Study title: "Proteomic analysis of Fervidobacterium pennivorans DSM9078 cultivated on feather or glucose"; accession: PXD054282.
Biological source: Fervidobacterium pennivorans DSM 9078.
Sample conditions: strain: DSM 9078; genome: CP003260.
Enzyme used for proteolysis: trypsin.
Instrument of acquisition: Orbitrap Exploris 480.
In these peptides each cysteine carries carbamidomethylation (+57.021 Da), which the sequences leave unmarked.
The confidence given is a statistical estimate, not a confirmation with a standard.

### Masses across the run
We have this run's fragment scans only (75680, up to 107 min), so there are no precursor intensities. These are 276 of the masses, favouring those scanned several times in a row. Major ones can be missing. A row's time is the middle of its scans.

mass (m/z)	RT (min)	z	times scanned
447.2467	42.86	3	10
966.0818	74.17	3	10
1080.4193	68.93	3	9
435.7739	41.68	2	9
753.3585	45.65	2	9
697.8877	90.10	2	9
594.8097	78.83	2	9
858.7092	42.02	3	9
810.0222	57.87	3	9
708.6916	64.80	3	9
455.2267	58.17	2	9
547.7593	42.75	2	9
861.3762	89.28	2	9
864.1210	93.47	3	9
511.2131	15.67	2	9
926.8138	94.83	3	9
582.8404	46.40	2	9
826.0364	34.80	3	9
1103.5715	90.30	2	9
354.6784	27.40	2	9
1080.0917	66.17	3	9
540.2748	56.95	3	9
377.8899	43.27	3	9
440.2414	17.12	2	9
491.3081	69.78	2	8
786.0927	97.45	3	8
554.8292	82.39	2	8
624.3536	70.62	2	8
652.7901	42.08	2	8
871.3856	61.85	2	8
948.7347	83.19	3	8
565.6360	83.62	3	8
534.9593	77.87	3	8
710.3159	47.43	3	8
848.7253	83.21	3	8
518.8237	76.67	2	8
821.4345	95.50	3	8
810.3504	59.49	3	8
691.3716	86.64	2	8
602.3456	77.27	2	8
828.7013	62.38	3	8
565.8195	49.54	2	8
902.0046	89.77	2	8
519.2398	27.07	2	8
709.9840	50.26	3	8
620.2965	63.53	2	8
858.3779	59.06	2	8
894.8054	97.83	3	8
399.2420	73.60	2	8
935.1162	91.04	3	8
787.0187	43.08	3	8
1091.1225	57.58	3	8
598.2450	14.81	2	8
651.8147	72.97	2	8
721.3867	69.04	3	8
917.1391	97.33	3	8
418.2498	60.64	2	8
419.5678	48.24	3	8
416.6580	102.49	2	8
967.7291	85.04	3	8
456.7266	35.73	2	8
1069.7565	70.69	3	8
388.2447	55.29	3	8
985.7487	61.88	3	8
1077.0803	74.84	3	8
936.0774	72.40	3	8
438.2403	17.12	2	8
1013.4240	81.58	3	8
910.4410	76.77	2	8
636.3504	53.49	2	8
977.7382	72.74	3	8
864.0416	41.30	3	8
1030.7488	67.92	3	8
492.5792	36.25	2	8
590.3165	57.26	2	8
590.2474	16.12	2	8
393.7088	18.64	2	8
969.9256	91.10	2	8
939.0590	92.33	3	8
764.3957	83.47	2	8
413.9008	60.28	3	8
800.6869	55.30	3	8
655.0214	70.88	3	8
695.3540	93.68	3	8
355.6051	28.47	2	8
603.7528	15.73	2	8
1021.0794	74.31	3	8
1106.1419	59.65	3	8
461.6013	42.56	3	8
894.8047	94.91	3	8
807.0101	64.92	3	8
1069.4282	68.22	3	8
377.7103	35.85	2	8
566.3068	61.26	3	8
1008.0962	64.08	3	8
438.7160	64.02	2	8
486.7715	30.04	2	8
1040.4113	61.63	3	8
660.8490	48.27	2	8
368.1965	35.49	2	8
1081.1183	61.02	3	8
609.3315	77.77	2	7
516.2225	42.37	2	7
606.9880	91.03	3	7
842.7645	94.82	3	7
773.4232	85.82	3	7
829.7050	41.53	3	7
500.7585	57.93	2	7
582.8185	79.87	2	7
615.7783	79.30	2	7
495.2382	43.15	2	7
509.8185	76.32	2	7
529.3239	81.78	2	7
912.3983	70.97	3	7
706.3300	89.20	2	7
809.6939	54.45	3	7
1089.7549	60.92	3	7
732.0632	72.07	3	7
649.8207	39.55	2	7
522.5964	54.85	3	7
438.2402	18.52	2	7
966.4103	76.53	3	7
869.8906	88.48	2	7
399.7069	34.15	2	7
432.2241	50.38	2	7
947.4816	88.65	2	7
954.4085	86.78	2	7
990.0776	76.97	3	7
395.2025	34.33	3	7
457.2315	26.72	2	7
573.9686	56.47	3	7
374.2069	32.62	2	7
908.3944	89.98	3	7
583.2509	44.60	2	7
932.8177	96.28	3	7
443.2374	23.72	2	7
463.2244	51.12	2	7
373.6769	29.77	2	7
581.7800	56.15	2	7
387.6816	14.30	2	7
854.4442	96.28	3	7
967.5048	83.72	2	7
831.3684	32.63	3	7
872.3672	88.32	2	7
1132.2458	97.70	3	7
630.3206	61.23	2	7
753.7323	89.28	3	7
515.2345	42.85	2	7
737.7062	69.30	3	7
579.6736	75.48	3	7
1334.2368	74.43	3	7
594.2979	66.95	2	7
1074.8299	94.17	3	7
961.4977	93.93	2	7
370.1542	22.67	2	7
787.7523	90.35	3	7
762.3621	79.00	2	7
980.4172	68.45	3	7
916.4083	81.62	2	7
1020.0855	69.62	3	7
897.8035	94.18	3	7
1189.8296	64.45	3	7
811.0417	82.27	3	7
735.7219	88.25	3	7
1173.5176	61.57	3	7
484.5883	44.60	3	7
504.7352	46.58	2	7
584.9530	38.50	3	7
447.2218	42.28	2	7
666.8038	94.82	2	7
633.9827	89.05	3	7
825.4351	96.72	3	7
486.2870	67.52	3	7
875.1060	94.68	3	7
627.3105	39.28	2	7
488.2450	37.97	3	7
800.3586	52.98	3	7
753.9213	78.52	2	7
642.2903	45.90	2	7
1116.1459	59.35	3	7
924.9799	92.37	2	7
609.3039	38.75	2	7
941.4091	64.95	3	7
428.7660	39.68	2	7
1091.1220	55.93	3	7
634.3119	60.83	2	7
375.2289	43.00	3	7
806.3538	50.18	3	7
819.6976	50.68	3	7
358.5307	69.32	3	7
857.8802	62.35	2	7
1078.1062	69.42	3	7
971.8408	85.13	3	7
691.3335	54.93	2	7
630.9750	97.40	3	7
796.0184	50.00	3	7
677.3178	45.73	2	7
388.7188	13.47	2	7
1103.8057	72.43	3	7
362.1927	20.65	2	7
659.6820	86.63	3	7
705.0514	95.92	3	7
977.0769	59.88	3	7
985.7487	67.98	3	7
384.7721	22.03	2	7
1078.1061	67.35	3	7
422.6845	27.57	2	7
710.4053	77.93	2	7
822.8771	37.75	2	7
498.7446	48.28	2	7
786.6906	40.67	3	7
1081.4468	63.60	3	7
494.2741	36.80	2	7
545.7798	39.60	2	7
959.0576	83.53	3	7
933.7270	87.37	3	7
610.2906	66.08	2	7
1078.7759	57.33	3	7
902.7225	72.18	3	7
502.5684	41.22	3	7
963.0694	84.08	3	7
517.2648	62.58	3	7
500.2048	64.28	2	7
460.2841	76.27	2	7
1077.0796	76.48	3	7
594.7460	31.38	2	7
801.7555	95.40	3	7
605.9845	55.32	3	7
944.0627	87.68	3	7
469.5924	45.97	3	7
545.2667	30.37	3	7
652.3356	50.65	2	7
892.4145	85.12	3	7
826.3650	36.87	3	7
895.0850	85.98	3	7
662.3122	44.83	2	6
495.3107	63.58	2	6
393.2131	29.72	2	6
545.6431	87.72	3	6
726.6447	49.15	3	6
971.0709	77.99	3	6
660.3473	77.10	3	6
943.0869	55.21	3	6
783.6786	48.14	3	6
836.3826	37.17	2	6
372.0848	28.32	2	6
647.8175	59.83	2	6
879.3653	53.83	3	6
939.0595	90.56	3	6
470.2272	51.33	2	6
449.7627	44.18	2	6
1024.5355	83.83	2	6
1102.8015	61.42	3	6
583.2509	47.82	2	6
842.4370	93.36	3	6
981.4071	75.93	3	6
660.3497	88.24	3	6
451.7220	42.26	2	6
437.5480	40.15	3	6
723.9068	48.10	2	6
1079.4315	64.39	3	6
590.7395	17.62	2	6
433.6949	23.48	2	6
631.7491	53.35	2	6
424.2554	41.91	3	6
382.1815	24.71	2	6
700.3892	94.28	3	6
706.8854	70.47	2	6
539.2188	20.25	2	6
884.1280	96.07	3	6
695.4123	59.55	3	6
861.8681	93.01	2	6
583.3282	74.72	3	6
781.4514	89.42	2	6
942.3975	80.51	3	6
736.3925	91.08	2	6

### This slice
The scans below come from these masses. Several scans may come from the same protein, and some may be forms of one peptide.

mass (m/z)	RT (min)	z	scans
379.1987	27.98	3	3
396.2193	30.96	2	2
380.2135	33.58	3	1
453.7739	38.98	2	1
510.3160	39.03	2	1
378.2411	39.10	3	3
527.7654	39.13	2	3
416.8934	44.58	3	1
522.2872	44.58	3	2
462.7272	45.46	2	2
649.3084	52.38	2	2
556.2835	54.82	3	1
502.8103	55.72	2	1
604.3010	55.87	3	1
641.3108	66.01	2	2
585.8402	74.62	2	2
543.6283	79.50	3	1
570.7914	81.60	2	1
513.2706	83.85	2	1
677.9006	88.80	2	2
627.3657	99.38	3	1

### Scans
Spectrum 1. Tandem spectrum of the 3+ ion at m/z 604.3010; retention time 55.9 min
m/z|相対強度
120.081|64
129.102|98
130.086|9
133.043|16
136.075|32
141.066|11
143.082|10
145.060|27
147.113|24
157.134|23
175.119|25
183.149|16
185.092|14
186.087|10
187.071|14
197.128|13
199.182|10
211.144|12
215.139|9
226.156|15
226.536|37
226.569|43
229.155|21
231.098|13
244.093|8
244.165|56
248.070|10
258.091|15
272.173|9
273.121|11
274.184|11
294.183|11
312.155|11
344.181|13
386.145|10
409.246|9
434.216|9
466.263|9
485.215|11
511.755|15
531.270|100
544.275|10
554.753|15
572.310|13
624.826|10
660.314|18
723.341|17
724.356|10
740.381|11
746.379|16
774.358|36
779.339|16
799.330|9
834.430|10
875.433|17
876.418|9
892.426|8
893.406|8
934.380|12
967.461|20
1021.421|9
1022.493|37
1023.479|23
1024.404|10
Fragment assignments: 120.081 is imm. F, 129.102 is y1-H2O, 130.086 is y1-NH3, 133.043 is imm. C(cam), 145.060 is b2, 147.113 is y1, 226.156 is y2-H2O, 244.165 is y2, 344.181 is int TEL, 511.755 is y8^2+, 624.826 is y10^2+, 746.379 is y6, 875.433 is y7, 1022.493 is y8
Sequences that fit:
- GSSTTELIFEDCKVPK - 0.90

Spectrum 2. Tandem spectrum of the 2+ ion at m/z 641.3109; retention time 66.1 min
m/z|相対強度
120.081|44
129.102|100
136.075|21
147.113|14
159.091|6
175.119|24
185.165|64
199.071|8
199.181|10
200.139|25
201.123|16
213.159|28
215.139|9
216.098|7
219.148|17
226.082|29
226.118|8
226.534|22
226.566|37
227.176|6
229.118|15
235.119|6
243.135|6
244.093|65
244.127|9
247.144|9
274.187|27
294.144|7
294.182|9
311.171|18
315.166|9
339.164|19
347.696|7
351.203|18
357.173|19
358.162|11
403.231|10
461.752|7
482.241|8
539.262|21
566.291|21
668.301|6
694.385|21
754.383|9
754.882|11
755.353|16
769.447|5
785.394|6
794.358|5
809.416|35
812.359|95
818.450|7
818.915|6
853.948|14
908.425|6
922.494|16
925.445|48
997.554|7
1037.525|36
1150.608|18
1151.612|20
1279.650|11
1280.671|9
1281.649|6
Fragment assignments: 120.081 is imm. F, 129.102 is y1-H2O, 147.113 is y1, 216.098 is a2, 226.082 is b2-H2O, 244.093 is b2, 294.182 is y2, 339.164 is b3-H2O, 351.203 is y3, 357.173 is b3, 482.241 is y4, 539.262 is y5, 668.301 is y6, 755.353 is y7, 794.358 is y8-H2O, 812.359 is y8, 908.425 is y9-NH3, 925.445 is y9
Sequences that fit:
- ENLLGSEGMGFK - 0.99

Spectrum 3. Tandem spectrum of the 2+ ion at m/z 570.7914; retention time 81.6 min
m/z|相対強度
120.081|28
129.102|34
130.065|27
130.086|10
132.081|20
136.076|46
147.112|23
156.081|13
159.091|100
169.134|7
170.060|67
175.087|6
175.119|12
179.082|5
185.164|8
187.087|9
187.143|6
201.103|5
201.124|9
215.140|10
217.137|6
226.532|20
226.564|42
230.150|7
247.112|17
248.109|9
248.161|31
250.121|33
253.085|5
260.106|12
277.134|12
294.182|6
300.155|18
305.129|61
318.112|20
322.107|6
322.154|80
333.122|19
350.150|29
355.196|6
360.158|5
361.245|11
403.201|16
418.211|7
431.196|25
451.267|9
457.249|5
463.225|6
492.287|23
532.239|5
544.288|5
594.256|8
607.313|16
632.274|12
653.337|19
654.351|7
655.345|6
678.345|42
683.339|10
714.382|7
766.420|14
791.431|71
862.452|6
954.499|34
Fragment assignments: 129.102 is y1-H2O, 130.086 is y1-NH3, 136.076 is imm. Y, 147.112 is y1, 159.091 is imm. W, 187.143 is int IT-CO, 215.140 is int IT, 230.150 is y2-H2O, 248.161 is y2, 300.155 is int IAD, 318.112 is int ADM, 322.154 is a2, 350.150 is b2, 360.158 is int DMI, 361.245 is y3, 431.196 is int IADM, 492.287 is y4, 607.313 is y5, 678.345 is y6, 791.431 is y7, 954.499 is y8
Sequences that fit:
- WYIADMITK - 0.99

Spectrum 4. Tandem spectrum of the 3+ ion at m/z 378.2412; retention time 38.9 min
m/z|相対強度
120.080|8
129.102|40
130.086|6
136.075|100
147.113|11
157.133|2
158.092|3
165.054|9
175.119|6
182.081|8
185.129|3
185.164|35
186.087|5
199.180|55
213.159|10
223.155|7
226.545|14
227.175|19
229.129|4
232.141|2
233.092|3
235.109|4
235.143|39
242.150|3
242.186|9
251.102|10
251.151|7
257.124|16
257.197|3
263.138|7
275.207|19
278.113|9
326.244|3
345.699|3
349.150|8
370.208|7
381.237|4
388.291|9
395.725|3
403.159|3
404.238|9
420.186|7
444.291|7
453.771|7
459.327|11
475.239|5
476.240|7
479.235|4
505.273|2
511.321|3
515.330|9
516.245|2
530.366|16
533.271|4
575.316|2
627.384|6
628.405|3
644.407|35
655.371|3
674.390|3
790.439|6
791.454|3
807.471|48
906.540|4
Fragment assignments: 129.102 is y1-H2O, 130.086 is y1-NH3, 136.075 is imm. Y, 147.113 is y1, 157.133 is int AL-CO, 158.092 is int NA-CO, 185.129 is int AL, 185.164 is int LV-CO, 186.087 is int NA, 199.180 is a2, 213.159 is int LV, 227.175 is b2, 235.143 is int VY-CO, 242.186 is int LK, 257.124 is int NAA, 257.197 is y2-H2O, 263.138 is int VY, 275.207 is y2, 278.113 is int YN, 326.244 is b3, 349.150 is int YNA, 370.208 is int NAAL, 388.291 is y3, 395.725 is y7-NH3^2+, 404.238 is y7^2+, 420.186 is int YNAA, 453.771 is y8^2+, 459.327 is y4, 530.366 is y5, 627.384 is y6-NH3, 644.407 is y6, 674.390 is b6, 790.439 is y7-NH3, 807.471 is y7, 906.540 is y8
Sequences that fit:
- LLVYNAALKK - 0.50
- LLVYNAAIKK - 0.50

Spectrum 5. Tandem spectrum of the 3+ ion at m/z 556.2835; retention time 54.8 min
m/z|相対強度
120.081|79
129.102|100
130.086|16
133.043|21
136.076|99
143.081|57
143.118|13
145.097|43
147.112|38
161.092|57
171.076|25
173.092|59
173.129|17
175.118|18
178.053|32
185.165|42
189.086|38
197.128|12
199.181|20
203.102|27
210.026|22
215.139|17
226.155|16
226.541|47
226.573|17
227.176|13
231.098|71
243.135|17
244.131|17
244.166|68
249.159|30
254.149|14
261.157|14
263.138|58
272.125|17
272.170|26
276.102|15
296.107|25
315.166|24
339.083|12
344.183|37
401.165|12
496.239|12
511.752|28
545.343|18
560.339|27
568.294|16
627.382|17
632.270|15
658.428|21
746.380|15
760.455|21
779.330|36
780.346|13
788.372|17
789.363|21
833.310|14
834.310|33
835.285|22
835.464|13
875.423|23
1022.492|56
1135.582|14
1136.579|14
Against scan 1, this peptide measures about 144.05 Da lighter. Recurring here: scan 1's y1, y2, y6, y7, y8 and y8^2+.
Fragment assignments: 120.081 is imm. F, 129.102 is y1-H2O, 130.086 is y1-NH3, 133.043 is imm. C(cam), 147.112 is y1, 161.092 is a2, 171.076 is b2-H2O, 189.086 is b2, 226.155 is y2-H2O, 244.166 is y2, 272.125 is b3-H2O, 344.183 is int TEL, 401.165 is b4-H2O, 511.752 is y8^2+, 568.294 is y9^2+, 746.380 is y6, 875.423 is y7, 1022.492 is y8, 1135.582 is y9, 1136.579 is y9 M+1
Sequences that fit:
- STTELIFEDCKVPK - 0.99

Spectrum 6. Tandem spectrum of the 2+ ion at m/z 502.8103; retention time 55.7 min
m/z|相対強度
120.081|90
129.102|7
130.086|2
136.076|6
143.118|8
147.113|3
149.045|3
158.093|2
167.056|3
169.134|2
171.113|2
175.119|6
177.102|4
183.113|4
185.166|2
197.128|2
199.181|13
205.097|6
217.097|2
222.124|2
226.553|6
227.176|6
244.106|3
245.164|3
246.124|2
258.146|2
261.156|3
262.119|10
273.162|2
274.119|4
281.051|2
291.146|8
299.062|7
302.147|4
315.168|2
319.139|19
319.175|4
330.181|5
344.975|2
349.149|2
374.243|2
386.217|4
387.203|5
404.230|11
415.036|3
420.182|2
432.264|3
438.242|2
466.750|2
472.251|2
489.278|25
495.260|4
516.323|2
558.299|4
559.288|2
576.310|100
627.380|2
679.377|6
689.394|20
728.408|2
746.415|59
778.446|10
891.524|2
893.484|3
Fragment assignments: 129.102 is y1-H2O, 130.086 is y1-NH3, 136.076 is imm. Y, 147.113 is y1, 199.181 is a2, 227.176 is b2, 679.377 is y6, 778.446 is y7, 891.524 is y8
Sequences that fit:
- LLVYNAALK - 0.45
- LLVYNAAIK - 0.45

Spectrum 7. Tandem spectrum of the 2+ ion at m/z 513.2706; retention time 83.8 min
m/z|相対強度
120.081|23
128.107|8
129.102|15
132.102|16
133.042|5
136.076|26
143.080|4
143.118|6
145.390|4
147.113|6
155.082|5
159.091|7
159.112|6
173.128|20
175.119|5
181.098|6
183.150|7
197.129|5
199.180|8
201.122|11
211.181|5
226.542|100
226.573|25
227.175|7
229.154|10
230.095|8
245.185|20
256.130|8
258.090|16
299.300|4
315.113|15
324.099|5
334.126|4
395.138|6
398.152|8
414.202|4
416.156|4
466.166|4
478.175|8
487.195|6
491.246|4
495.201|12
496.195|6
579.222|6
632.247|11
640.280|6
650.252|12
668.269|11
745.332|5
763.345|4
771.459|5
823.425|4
Fragment assignments: 132.102 is y1, 133.042 is imm. C(cam), 136.076 is imm. Y, 227.175 is y2-H2O, 245.185 is y2, 324.099 is b2, 395.138 is b3, 478.175 is b4-H2O, 579.222 is b5-H2O, 668.269 is b6, 763.345 is b7-H2O
Sequences that fit:
- YCATTAIIL - 0.99

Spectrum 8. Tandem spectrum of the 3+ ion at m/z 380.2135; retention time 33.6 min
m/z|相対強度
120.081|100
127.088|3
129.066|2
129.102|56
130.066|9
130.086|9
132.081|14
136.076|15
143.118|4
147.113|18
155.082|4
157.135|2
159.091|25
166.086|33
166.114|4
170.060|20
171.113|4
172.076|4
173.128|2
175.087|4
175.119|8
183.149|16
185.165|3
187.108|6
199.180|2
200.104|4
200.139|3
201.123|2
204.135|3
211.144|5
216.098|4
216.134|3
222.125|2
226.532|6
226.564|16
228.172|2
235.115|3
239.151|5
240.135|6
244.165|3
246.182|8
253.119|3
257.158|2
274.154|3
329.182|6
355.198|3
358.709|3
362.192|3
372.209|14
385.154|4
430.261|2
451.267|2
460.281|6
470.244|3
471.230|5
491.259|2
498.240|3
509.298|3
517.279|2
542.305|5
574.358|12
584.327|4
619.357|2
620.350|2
Fragment assignments: 120.081 is b2-H2O^2+, 166.086 is y1, 239.151 is b2-H2O, 240.135 is b2-NH3, 253.119 is y2, 257.158 is b2, 355.198 is int PIGS, 358.709 is b6^2+, 491.259 is b4, 619.357 is b5
Sequences that fit:
- KQFSKPIGSF - 0.99

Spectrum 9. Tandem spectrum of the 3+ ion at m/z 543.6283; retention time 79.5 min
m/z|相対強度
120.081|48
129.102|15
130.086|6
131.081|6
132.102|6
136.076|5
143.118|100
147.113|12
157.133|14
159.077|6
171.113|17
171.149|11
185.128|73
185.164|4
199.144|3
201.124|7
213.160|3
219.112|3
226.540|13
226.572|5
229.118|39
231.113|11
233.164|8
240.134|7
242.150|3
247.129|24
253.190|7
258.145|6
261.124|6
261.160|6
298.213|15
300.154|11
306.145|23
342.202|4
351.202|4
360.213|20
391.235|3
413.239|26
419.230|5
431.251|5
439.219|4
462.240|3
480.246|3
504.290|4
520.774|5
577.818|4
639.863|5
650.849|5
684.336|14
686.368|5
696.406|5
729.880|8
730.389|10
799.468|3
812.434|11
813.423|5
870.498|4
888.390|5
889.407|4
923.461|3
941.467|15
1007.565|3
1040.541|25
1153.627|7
Fragment assignments: 120.081 is imm. F, 129.102 is y1-H2O, 130.086 is y1-NH3, 131.081 is int SA-CO, 143.118 is a2, 147.113 is y1, 159.077 is int SA, 171.113 is b2, 185.164 is int IV-CO, 201.124 is int IS, 213.160 is int IV, 219.112 is int AF, 229.118 is int VE, 233.164 is int FI-CO, 240.134 is b3-H2O, 258.145 is b3, 261.160 is int FI, 306.145 is int SAF, 342.202 is int IVE, 351.202 is y3, 419.230 is int ISAF, 462.240 is y4-H2O, 480.246 is y4, 520.774 is y9^2+, 650.849 is y11^2+, 684.336 is y6, 686.368 is y12^2+, 729.880 is y13^2+, 730.389 is y13^2+ M+1, 812.434 is y7, 923.461 is y8-H2O, 941.467 is y8, 1040.541 is y9, 1153.627 is y10
Sequences that fit:
- GISAFIVEKGFEGFK - 0.99

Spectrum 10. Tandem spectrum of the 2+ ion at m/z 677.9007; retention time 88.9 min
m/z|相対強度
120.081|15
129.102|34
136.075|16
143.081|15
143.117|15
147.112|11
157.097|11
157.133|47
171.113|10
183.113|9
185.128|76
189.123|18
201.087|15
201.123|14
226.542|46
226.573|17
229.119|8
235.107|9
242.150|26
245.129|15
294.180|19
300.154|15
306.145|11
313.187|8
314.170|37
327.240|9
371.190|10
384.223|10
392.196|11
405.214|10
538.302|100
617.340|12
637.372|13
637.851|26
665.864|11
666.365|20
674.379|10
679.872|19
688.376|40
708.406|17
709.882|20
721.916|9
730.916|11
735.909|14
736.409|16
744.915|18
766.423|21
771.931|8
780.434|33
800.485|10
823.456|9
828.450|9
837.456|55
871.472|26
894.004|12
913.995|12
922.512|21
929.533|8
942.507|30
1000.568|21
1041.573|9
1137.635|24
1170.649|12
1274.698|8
Fragment assignments: 129.102 is y1-H2O, 147.112 is y1, 157.133 is a2, 185.128 is b2, 242.150 is b3, 800.485 is y8, 929.533 is y9, 1000.568 is y10
Sequences that fit:
- ALGIAEGAIAEVLK - 0.85
- anything else - 0.15

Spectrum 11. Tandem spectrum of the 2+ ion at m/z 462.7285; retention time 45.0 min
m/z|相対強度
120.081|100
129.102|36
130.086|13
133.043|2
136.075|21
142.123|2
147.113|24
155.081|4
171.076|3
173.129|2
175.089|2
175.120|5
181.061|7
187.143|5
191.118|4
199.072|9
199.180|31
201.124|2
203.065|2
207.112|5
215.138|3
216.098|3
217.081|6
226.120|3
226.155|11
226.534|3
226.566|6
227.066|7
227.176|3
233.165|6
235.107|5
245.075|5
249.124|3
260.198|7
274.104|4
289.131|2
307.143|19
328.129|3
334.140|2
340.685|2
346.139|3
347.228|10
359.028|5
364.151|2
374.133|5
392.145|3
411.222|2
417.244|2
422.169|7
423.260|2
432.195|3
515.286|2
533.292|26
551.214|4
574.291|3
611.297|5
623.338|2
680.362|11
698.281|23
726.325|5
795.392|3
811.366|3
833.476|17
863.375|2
Fragment assignments: 120.081 is imm. F, 129.102 is y1-H2O, 130.086 is y1-NH3, 133.043 is imm. C(cam), 147.113 is y1, 199.180 is a2, 217.081 is int ED-CO, 227.066 is int ED-H2O, 227.176 is b2, 245.075 is int ED, 289.131 is y2-H2O, 307.143 is y2, 374.133 is int FED-H2O, 392.145 is int FED, 422.169 is y3, 551.214 is y4, 698.281 is y5, 811.366 is y6
Sequences that fit:
- LIFEDCK - 0.99

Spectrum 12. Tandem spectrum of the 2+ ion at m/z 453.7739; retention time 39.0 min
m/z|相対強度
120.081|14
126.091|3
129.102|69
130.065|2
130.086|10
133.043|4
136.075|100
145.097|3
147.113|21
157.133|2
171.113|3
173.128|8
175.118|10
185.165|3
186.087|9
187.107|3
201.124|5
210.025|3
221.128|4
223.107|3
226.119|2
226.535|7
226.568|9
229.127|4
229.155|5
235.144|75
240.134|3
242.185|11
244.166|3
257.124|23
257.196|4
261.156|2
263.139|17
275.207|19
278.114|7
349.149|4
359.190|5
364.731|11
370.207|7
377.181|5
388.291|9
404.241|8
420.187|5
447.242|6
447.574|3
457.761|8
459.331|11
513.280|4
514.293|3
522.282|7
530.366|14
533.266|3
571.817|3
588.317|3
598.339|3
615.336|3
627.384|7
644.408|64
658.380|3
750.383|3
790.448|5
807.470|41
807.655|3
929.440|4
Fragment assignments: 129.102 is y1-H2O, 130.086 is y1-NH3, 136.075 is imm. Y, 147.113 is y1, 186.087 is int NA, 235.144 is a2, 242.185 is int LK, 257.124 is int NAA, 257.196 is y2-H2O, 263.139 is b2, 275.207 is y2, 278.114 is int YN, 349.149 is int YNA, 370.207 is int NAAL, 377.181 is b3, 388.291 is y3, 404.241 is y7^2+, 420.187 is int YNAA, 459.331 is y4, 530.366 is y5, 627.384 is y6-NH3, 644.408 is y6, 790.448 is y7-NH3, 807.470 is y7
Sequences that fit:
- VYNAALKK - 0.50
- VYNAAIKK - 0.50

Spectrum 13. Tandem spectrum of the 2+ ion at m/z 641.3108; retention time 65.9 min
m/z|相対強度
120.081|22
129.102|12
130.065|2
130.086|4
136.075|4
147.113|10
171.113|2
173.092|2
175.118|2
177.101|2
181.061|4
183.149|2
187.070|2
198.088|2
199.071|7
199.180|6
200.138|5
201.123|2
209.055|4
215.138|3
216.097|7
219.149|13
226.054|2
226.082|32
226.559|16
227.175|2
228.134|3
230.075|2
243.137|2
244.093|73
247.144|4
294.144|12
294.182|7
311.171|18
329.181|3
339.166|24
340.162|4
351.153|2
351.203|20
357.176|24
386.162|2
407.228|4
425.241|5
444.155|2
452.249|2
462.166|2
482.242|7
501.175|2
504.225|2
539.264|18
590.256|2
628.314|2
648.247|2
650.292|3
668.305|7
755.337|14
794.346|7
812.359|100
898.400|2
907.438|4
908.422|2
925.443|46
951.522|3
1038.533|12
Same precursor as scan 2 and at about the same time. Shared peaks include that scan's y2, y3, y4, y5, y6, y7, y8 and y9.
Fragment assignments: 120.081 is imm. F, 129.102 is y1-H2O, 130.086 is y1-NH3, 147.113 is y1, 171.113 is int LG, 187.070 is int EG, 199.180 is int LL-CO, 200.138 is int NL-CO, 216.097 is a2, 226.082 is b2-H2O, 227.175 is int LL, 228.134 is int NL, 244.093 is b2, 294.182 is y2, 329.181 is a3, 339.166 is b3-H2O, 351.203 is y3, 357.176 is b3, 452.249 is b4-H2O, 482.242 is y4, 539.264 is y5, 650.292 is y6-H2O, 668.305 is y6, 755.337 is y7, 794.346 is y8-H2O, 812.359 is y8, 907.438 is y9-H2O, 908.422 is y9-NH3, 925.443 is y9, 1038.533 is y10
Sequences that fit:
- ENLLGSEGMGFK - 0.99

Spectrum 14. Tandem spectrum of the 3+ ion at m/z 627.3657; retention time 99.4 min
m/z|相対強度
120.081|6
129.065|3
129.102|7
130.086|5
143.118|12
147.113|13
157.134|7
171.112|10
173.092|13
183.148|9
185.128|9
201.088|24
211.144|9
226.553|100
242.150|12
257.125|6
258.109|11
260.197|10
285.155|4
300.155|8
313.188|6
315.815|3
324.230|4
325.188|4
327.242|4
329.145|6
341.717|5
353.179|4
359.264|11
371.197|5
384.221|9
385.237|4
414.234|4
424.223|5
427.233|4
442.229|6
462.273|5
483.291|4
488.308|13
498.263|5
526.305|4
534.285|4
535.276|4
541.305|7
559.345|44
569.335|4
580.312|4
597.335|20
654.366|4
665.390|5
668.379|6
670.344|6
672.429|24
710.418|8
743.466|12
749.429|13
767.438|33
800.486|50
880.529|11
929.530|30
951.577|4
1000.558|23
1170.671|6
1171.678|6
Compared with scan 10, the neutral mass is about 525.29 Da heavier. Recurring here: scan 10's y1, y8, y9 and y10. Shifted by that mass: that scan's b2 to 710.418 (b8 here), b3 to 767.438 (b9 here).
Fragment assignments: 129.065 is int GA, 129.102 is y1-H2O, 130.086 is y1-NH3, 143.118 is a2, 147.113 is y1, 157.134 is int AL-CO, 171.112 is b2, 173.092 is int AE-CO, 185.128 is int AL, 201.088 is int AE, 242.150 is int ALG, 257.125 is int GAQ, 258.109 is int AEG, 260.197 is y2, 285.155 is int GVGA, 300.155 is int AEV, 313.188 is int QAL, 329.145 is int AEGA, 359.264 is y3, 384.221 is int AQAL, 488.308 is y4, 559.345 is y5, 580.312 is b7-NH3, 597.335 is b7, 672.429 is y6, 710.418 is b8, 743.466 is y7, 749.429 is b9-H2O, 767.438 is b9, 800.486 is y8, 880.529 is b10, 929.530 is y9, 1000.558 is y10, 1170.671 is y12, 1171.678 is y12 M+1
Sequences that fit:
- IGVGAQALGIAEGAIAEVLK - 0.99

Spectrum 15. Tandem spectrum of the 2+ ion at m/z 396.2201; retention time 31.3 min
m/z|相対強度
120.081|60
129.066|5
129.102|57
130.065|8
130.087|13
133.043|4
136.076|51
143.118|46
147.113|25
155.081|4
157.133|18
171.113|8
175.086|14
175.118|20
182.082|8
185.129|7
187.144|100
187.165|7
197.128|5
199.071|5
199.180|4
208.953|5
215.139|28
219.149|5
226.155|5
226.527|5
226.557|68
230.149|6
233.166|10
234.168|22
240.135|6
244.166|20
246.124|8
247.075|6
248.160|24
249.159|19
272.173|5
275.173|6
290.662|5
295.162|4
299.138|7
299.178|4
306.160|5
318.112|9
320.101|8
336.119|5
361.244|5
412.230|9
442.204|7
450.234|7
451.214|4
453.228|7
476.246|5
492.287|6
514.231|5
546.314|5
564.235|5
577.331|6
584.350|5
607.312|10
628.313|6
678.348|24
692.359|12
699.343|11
Compared with scan 3, the neutral mass is about 349.14 Da lighter. Shared peaks include scan 3's y1, y2, y3, y4, y5 and y6.
Fragment assignments: 129.102 is y1-H2O, 130.087 is y1-NH3, 147.113 is y1, 157.133 is a2, 185.129 is b2, 230.149 is y2-H2O, 248.160 is y2, 361.244 is y3, 492.287 is y4, 607.312 is y5, 678.348 is y6
Sequences that fit:
- IADMITK - 0.99

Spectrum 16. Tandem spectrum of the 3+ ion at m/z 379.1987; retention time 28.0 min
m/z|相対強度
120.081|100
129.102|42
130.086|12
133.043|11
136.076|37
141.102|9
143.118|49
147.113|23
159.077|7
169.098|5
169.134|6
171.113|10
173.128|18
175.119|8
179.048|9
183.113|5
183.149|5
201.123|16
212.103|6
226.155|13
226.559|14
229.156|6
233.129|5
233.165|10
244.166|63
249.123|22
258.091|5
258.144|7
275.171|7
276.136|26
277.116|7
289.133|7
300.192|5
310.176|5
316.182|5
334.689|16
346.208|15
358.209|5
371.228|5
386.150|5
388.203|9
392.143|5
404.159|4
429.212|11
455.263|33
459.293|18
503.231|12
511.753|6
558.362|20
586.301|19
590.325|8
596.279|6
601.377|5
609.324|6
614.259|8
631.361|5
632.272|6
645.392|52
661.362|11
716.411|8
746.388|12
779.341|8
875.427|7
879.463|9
Relative to scan 5, the neutral mass is about 531.25 Da lighter. Shared peaks include scan 5's y1, y2, y6, y7 and y8^2+.
Fragment assignments: 120.081 is imm. F, 129.102 is y1-H2O, 130.086 is y1-NH3, 133.043 is imm. C(cam), 147.113 is y1, 226.155 is y2-H2O, 233.165 is a2, 244.166 is y2, 316.182 is y5^2+, 388.203 is int CKV, 392.143 is int FED, 404.159 is int DCK, 429.212 is y7-H2O^2+, 503.231 is int DCKV, 511.753 is y8^2+, 631.361 is y5, 746.388 is y6, 875.427 is y7
Sequences that fit:
- IFEDCKVPK - 0.99

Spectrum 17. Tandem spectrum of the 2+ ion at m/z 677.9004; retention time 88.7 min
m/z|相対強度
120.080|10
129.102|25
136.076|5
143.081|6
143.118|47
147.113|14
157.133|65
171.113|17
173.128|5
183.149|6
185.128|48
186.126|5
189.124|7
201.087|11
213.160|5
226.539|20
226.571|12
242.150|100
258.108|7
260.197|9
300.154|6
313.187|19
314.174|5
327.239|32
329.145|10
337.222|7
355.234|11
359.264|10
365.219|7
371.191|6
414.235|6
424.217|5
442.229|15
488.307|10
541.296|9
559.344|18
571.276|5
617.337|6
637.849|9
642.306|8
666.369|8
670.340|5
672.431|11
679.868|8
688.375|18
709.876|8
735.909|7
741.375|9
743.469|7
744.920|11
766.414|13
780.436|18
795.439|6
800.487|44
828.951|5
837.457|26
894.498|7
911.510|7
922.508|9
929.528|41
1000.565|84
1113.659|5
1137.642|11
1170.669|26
Same precursor as scan 10 and at about the same time. The peaks in common include that scan's b2, b3, y1, y8, y9 and y10.
Fragment assignments: 129.102 is y1-H2O, 143.118 is int LG-CO, 147.113 is y1, 157.133 is a2, 171.113 is int LG, 185.128 is b2, 201.087 is int AE, 213.160 is int VL, 242.150 is b3, 258.108 is int AEG, 260.197 is y2, 300.154 is int AEV, 313.187 is int GAIA, 327.239 is a4, 329.145 is int AEGA, 337.222 is b4-H2O, 355.234 is b4, 359.264 is y3, 371.191 is int GIAE, 488.307 is y4, 559.344 is y5, 672.431 is y6, 743.469 is y7, 800.487 is y8, 929.528 is y9, 1000.565 is y10, 1113.659 is y11, 1170.669 is y12
Sequences that fit:
- ALGIAEGAIAEVLK - 0.99

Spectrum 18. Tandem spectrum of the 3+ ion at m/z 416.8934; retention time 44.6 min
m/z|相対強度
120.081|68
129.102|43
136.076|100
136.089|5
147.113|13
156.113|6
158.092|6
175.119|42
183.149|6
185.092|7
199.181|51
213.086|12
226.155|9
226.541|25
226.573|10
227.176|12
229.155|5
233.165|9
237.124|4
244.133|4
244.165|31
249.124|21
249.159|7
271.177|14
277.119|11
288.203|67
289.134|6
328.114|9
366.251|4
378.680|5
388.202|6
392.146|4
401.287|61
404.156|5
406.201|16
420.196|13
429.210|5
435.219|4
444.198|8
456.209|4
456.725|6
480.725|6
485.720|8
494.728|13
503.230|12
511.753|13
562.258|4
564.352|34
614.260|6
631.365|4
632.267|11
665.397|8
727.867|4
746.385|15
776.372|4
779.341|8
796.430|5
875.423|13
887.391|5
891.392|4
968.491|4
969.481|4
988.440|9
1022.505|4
Compared with scan 16, the neutral mass is about 113.08 Da heavier. Shared peaks include that scan's y1, y2, y5, y6, y7 and y8^2+.
Fragment assignments: 120.081 is imm. F, 129.102 is y1-H2O, 147.113 is y1, 199.181 is a2, 226.155 is y2-H2O, 227.176 is b2, 244.165 is y2, 388.202 is int CKV, 392.146 is int FED, 429.210 is y7-H2O^2+, 503.230 is y8-NH3^2+, 511.753 is y8^2+, 631.365 is y5, 746.385 is y6, 875.423 is y7, 1022.505 is y8
Sequences that fit:
- LIFEDCKVPK - 0.99

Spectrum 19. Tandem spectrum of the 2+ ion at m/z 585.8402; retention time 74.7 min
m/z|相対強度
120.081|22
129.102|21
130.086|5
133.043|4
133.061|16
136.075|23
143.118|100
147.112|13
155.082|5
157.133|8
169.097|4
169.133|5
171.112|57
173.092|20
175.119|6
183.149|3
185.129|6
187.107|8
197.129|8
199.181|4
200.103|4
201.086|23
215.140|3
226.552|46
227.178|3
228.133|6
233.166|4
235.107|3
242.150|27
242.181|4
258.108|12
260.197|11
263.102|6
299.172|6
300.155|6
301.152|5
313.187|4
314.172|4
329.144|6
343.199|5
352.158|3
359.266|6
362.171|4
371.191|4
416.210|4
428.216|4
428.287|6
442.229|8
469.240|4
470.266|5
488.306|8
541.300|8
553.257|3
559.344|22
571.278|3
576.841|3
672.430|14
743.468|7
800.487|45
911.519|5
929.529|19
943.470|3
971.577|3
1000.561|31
Compared with scan 17, this peptide measures about 184.12 Da lighter. Shared peaks include scan 17's y3, y4, y5, y6, y7, y8, y9 and y10. Moved by the same mass: scan 17's b4 to 171.112 (b2 here).
Fragment assignments: 129.102 is y1-H2O, 130.086 is y1-NH3, 143.118 is a2, 147.112 is y1, 157.133 is int IA-CO, 171.112 is b2, 173.092 is int AE-CO, 185.129 is int IA, 201.086 is int AE, 242.150 is b3, 258.108 is int AEG, 260.197 is y2, 300.155 is int AEV, 313.187 is int GAIA, 314.172 is int IAE, 329.144 is int AEGA, 343.199 is a4, 359.266 is y3, 371.191 is b4, 428.216 is b5, 488.306 is y4, 559.344 is y5, 576.841 is prec-H2O^2+, 672.430 is y6, 743.468 is y7, 800.487 is y8, 911.519 is y9-H2O, 929.529 is y9, 1000.561 is y10
Sequences that fit:
- GIAEGAIAEVLK - 0.99

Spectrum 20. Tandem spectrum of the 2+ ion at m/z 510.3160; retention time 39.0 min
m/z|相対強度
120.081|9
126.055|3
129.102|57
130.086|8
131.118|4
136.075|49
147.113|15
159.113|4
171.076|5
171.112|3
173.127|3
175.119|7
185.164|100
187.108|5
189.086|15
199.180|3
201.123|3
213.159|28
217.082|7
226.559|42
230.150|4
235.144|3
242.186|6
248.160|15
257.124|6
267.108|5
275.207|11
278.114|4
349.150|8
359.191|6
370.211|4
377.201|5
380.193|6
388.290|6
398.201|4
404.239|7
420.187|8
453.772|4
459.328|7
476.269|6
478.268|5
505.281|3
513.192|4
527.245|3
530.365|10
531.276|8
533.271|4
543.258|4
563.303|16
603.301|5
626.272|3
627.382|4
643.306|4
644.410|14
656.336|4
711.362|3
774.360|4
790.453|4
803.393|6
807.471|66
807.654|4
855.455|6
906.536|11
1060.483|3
Fragment assignments: 129.102 is y1-H2O, 130.086 is y1-NH3, 136.075 is imm. Y, 147.113 is y1, 185.164 is a2, 213.159 is b2, 242.186 is int LK, 257.124 is int NAA, 275.207 is y2, 278.114 is int YN, 349.150 is int YNA, 370.211 is int NAAL, 388.290 is y3, 404.239 is y7^2+, 420.187 is int YNAA, 453.772 is y8^2+, 459.328 is y4, 530.365 is y5, 627.382 is y6-NH3, 644.410 is y6, 807.471 is y7, 906.536 is y8
Sequences that fit:
- LVYNAALKK - 0.50
- LVYNAAIKK - 0.50

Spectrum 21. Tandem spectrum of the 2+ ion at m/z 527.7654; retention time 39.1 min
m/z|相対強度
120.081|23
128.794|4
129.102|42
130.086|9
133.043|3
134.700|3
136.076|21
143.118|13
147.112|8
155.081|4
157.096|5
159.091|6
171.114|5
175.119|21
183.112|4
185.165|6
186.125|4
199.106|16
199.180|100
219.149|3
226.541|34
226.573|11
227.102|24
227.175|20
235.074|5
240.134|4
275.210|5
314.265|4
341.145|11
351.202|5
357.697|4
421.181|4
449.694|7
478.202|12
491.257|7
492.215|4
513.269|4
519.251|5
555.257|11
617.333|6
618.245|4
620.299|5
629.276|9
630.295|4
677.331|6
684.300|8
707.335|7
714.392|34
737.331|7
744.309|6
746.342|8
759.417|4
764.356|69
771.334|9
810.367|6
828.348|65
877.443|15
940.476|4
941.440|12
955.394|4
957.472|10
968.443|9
Fragment assignments: 120.081 is imm. F, 129.102 is y1-H2O, 130.086 is y1-NH3, 147.112 is y1, 199.180 is a2, 227.175 is b2, 351.202 is y3, 491.257 is y5-CH4SO, 519.251 is prec-NH3^2+, 555.257 is y5, 620.299 is y6-CH4SO, 684.300 is y6, 707.335 is y7-CH4SO, 764.356 is y8-CH4SO, 771.334 is y7, 828.348 is y8, 877.443 is y9-CH4SO, 941.440 is y9
Sequences that fit:
- LLGSEGM(+15.99)GFK - 0.99

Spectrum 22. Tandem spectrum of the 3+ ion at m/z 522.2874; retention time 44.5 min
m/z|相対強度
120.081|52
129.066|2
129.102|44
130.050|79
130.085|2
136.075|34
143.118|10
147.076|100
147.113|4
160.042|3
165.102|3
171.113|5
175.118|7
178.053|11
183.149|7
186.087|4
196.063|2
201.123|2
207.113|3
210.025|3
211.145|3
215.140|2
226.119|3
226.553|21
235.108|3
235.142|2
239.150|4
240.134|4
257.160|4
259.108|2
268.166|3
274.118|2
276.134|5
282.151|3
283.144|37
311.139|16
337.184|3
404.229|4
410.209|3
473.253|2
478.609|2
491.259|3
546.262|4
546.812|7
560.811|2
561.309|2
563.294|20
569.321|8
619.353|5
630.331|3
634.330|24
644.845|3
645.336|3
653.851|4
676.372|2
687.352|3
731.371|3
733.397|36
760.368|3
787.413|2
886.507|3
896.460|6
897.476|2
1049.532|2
Compared with scan 8, the neutral mass is about 426.22 Da heavier. The peaks in common include scan 8's b2, b4 and b5.
Fragment assignments: 120.081 is b2-H2O^2+, 129.066 is y1-H2O, 130.050 is y1-NH3, 143.118 is int IG-CO, 147.076 is y1, 171.113 is int IG, 183.149 is int PI-CO, 186.087 is int QG, 207.113 is int FS-CO, 211.145 is int PI, 235.108 is int FS, 239.150 is b2-H2O, 240.134 is b2-NH3, 257.160 is b2, 268.166 is int PIG, 276.134 is int QF, 404.229 is b3, 473.253 is b4-H2O, 491.259 is b4, 560.811 is b10^2+, 561.309 is b10^2+ M+1, 619.353 is b5, 644.845 is b12-NH3^2+, 886.507 is b8
Sequences that fit:
- KQFSKPIGSFQGIQ - 0.99

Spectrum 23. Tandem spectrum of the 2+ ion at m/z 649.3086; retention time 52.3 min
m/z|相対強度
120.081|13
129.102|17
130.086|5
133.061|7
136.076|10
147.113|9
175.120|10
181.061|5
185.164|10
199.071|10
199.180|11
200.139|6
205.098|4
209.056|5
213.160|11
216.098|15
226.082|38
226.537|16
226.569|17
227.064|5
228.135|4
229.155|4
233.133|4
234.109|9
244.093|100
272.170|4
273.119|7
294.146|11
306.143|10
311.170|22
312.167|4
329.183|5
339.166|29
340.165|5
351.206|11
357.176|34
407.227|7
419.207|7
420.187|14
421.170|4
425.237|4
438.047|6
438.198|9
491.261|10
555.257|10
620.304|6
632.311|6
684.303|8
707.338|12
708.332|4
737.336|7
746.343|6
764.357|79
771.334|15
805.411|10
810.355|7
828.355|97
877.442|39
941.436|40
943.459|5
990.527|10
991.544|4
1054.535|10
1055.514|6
Relative to scan 2, the neutral mass is about 16.00 Da heavier. The peaks in common include that scan's b2, b3, y1 and y3. Moved by the same mass: that scan's y5 to 555.257, y6 to 684.303, y7 to 771.334, y8 to 828.355, y9 to 941.436.
Fragment assignments: 120.081 is imm. F, 129.102 is y1-H2O, 130.086 is y1-NH3, 147.113 is y1, 200.139 is int NL-CO, 205.098 is int GF, 216.098 is a2, 226.082 is b2-H2O, 227.064 is b2-NH3, 228.135 is int NL, 244.093 is b2, 329.183 is a3, 339.166 is b3-H2O, 351.206 is y3, 357.176 is b3, 491.261 is y5-CH4SO, 555.257 is y5, 620.304 is y6-CH4SO, 684.303 is y6, 707.338 is y7-CH4SO, 764.357 is y8-CH4SO, 771.334 is y7, 828.355 is y8, 877.442 is y9-CH4SO, 941.436 is y9, 990.527 is y10-CH4SO
Sequences that fit:
- ENLLGSEGM(+15.99)GFK - 0.99

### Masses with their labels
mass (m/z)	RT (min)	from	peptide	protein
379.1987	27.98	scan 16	IFEDCKVPK	Acyl-CoA dehydrogenase (H9UCL6)
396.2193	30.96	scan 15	IADMITK	Acyl-CoA dehydrogenase (H9UCL6)
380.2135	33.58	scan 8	KQFSKPIGSF	Acyl-CoA dehydrogenase (H9UCL6)
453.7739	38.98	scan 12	VYNAALKK (I or L uncertain)	Acyl-CoA dehydrogenase (H9UCL6)
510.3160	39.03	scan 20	LVYNAALKK (I or L uncertain)	Acyl-CoA dehydrogenase (H9UCL6)
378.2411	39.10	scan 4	LLVYNAALKK (I or L uncertain)	Acyl-CoA dehydrogenase (H9UCL6)
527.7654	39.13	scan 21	LLGSEGM(+15.99)GFK	Acyl-CoA dehydrogenase (H9UCL6)
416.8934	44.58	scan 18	LIFEDCKVPK	Acyl-CoA dehydrogenase (H9UCL6)
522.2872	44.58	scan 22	KQFSKPIGSFQGIQ	Acyl-CoA dehydrogenase (H9UCL6)
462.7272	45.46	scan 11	LIFEDCK	Acyl-CoA dehydrogenase (H9UCL6)
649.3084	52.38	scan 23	ENLLGSEGM(+15.99)GFK	Acyl-CoA dehydrogenase (H9UCL6)
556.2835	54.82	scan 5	STTELIFEDCKVPK	Acyl-CoA dehydrogenase (H9UCL6)
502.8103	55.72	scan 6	LLVYNAALK (I or L uncertain)	Acyl-CoA dehydrogenase (H9UCL6)
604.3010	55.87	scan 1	GSSTTELIFEDCKVPK	Acyl-CoA dehydrogenase (H9UCL6)
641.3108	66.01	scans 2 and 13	ENLLGSEGMGFK	Acyl-CoA dehydrogenase (H9UCL6)
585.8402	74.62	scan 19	GIAEGAIAEVLK	Acyl-CoA dehydrogenase (H9UCL6)
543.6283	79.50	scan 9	GISAFIVEKGFEGFK	Acyl-CoA dehydrogenase (H9UCL6)
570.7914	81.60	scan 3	WYIADMITK	Acyl-CoA dehydrogenase (H9UCL6)
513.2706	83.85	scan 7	YCATTAIIL	Acyl-CoA dehydrogenase (H9UCL6)
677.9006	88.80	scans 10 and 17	ALGIAEGAIAEVLK	Acyl-CoA dehydrogenase (H9UCL6)
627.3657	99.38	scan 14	IGVGAQALGIAEGAIAEVLK	Acyl-CoA dehydrogenase (H9UCL6)

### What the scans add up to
- Scans 1, 2, 3, 4, 5, 6, 7, 8, 9, 10, 11, 12, 13, 14, 15, 16, 17, 18, 19, 20, 21, 22 and 23: 20 peptides of Acyl-CoA dehydrogenase (Ferpe_1160, H9UCL6). These scans cover residues 79-87, 180-194, 206-233, 244-263, 269-291 and 297-306 of its 379 residues.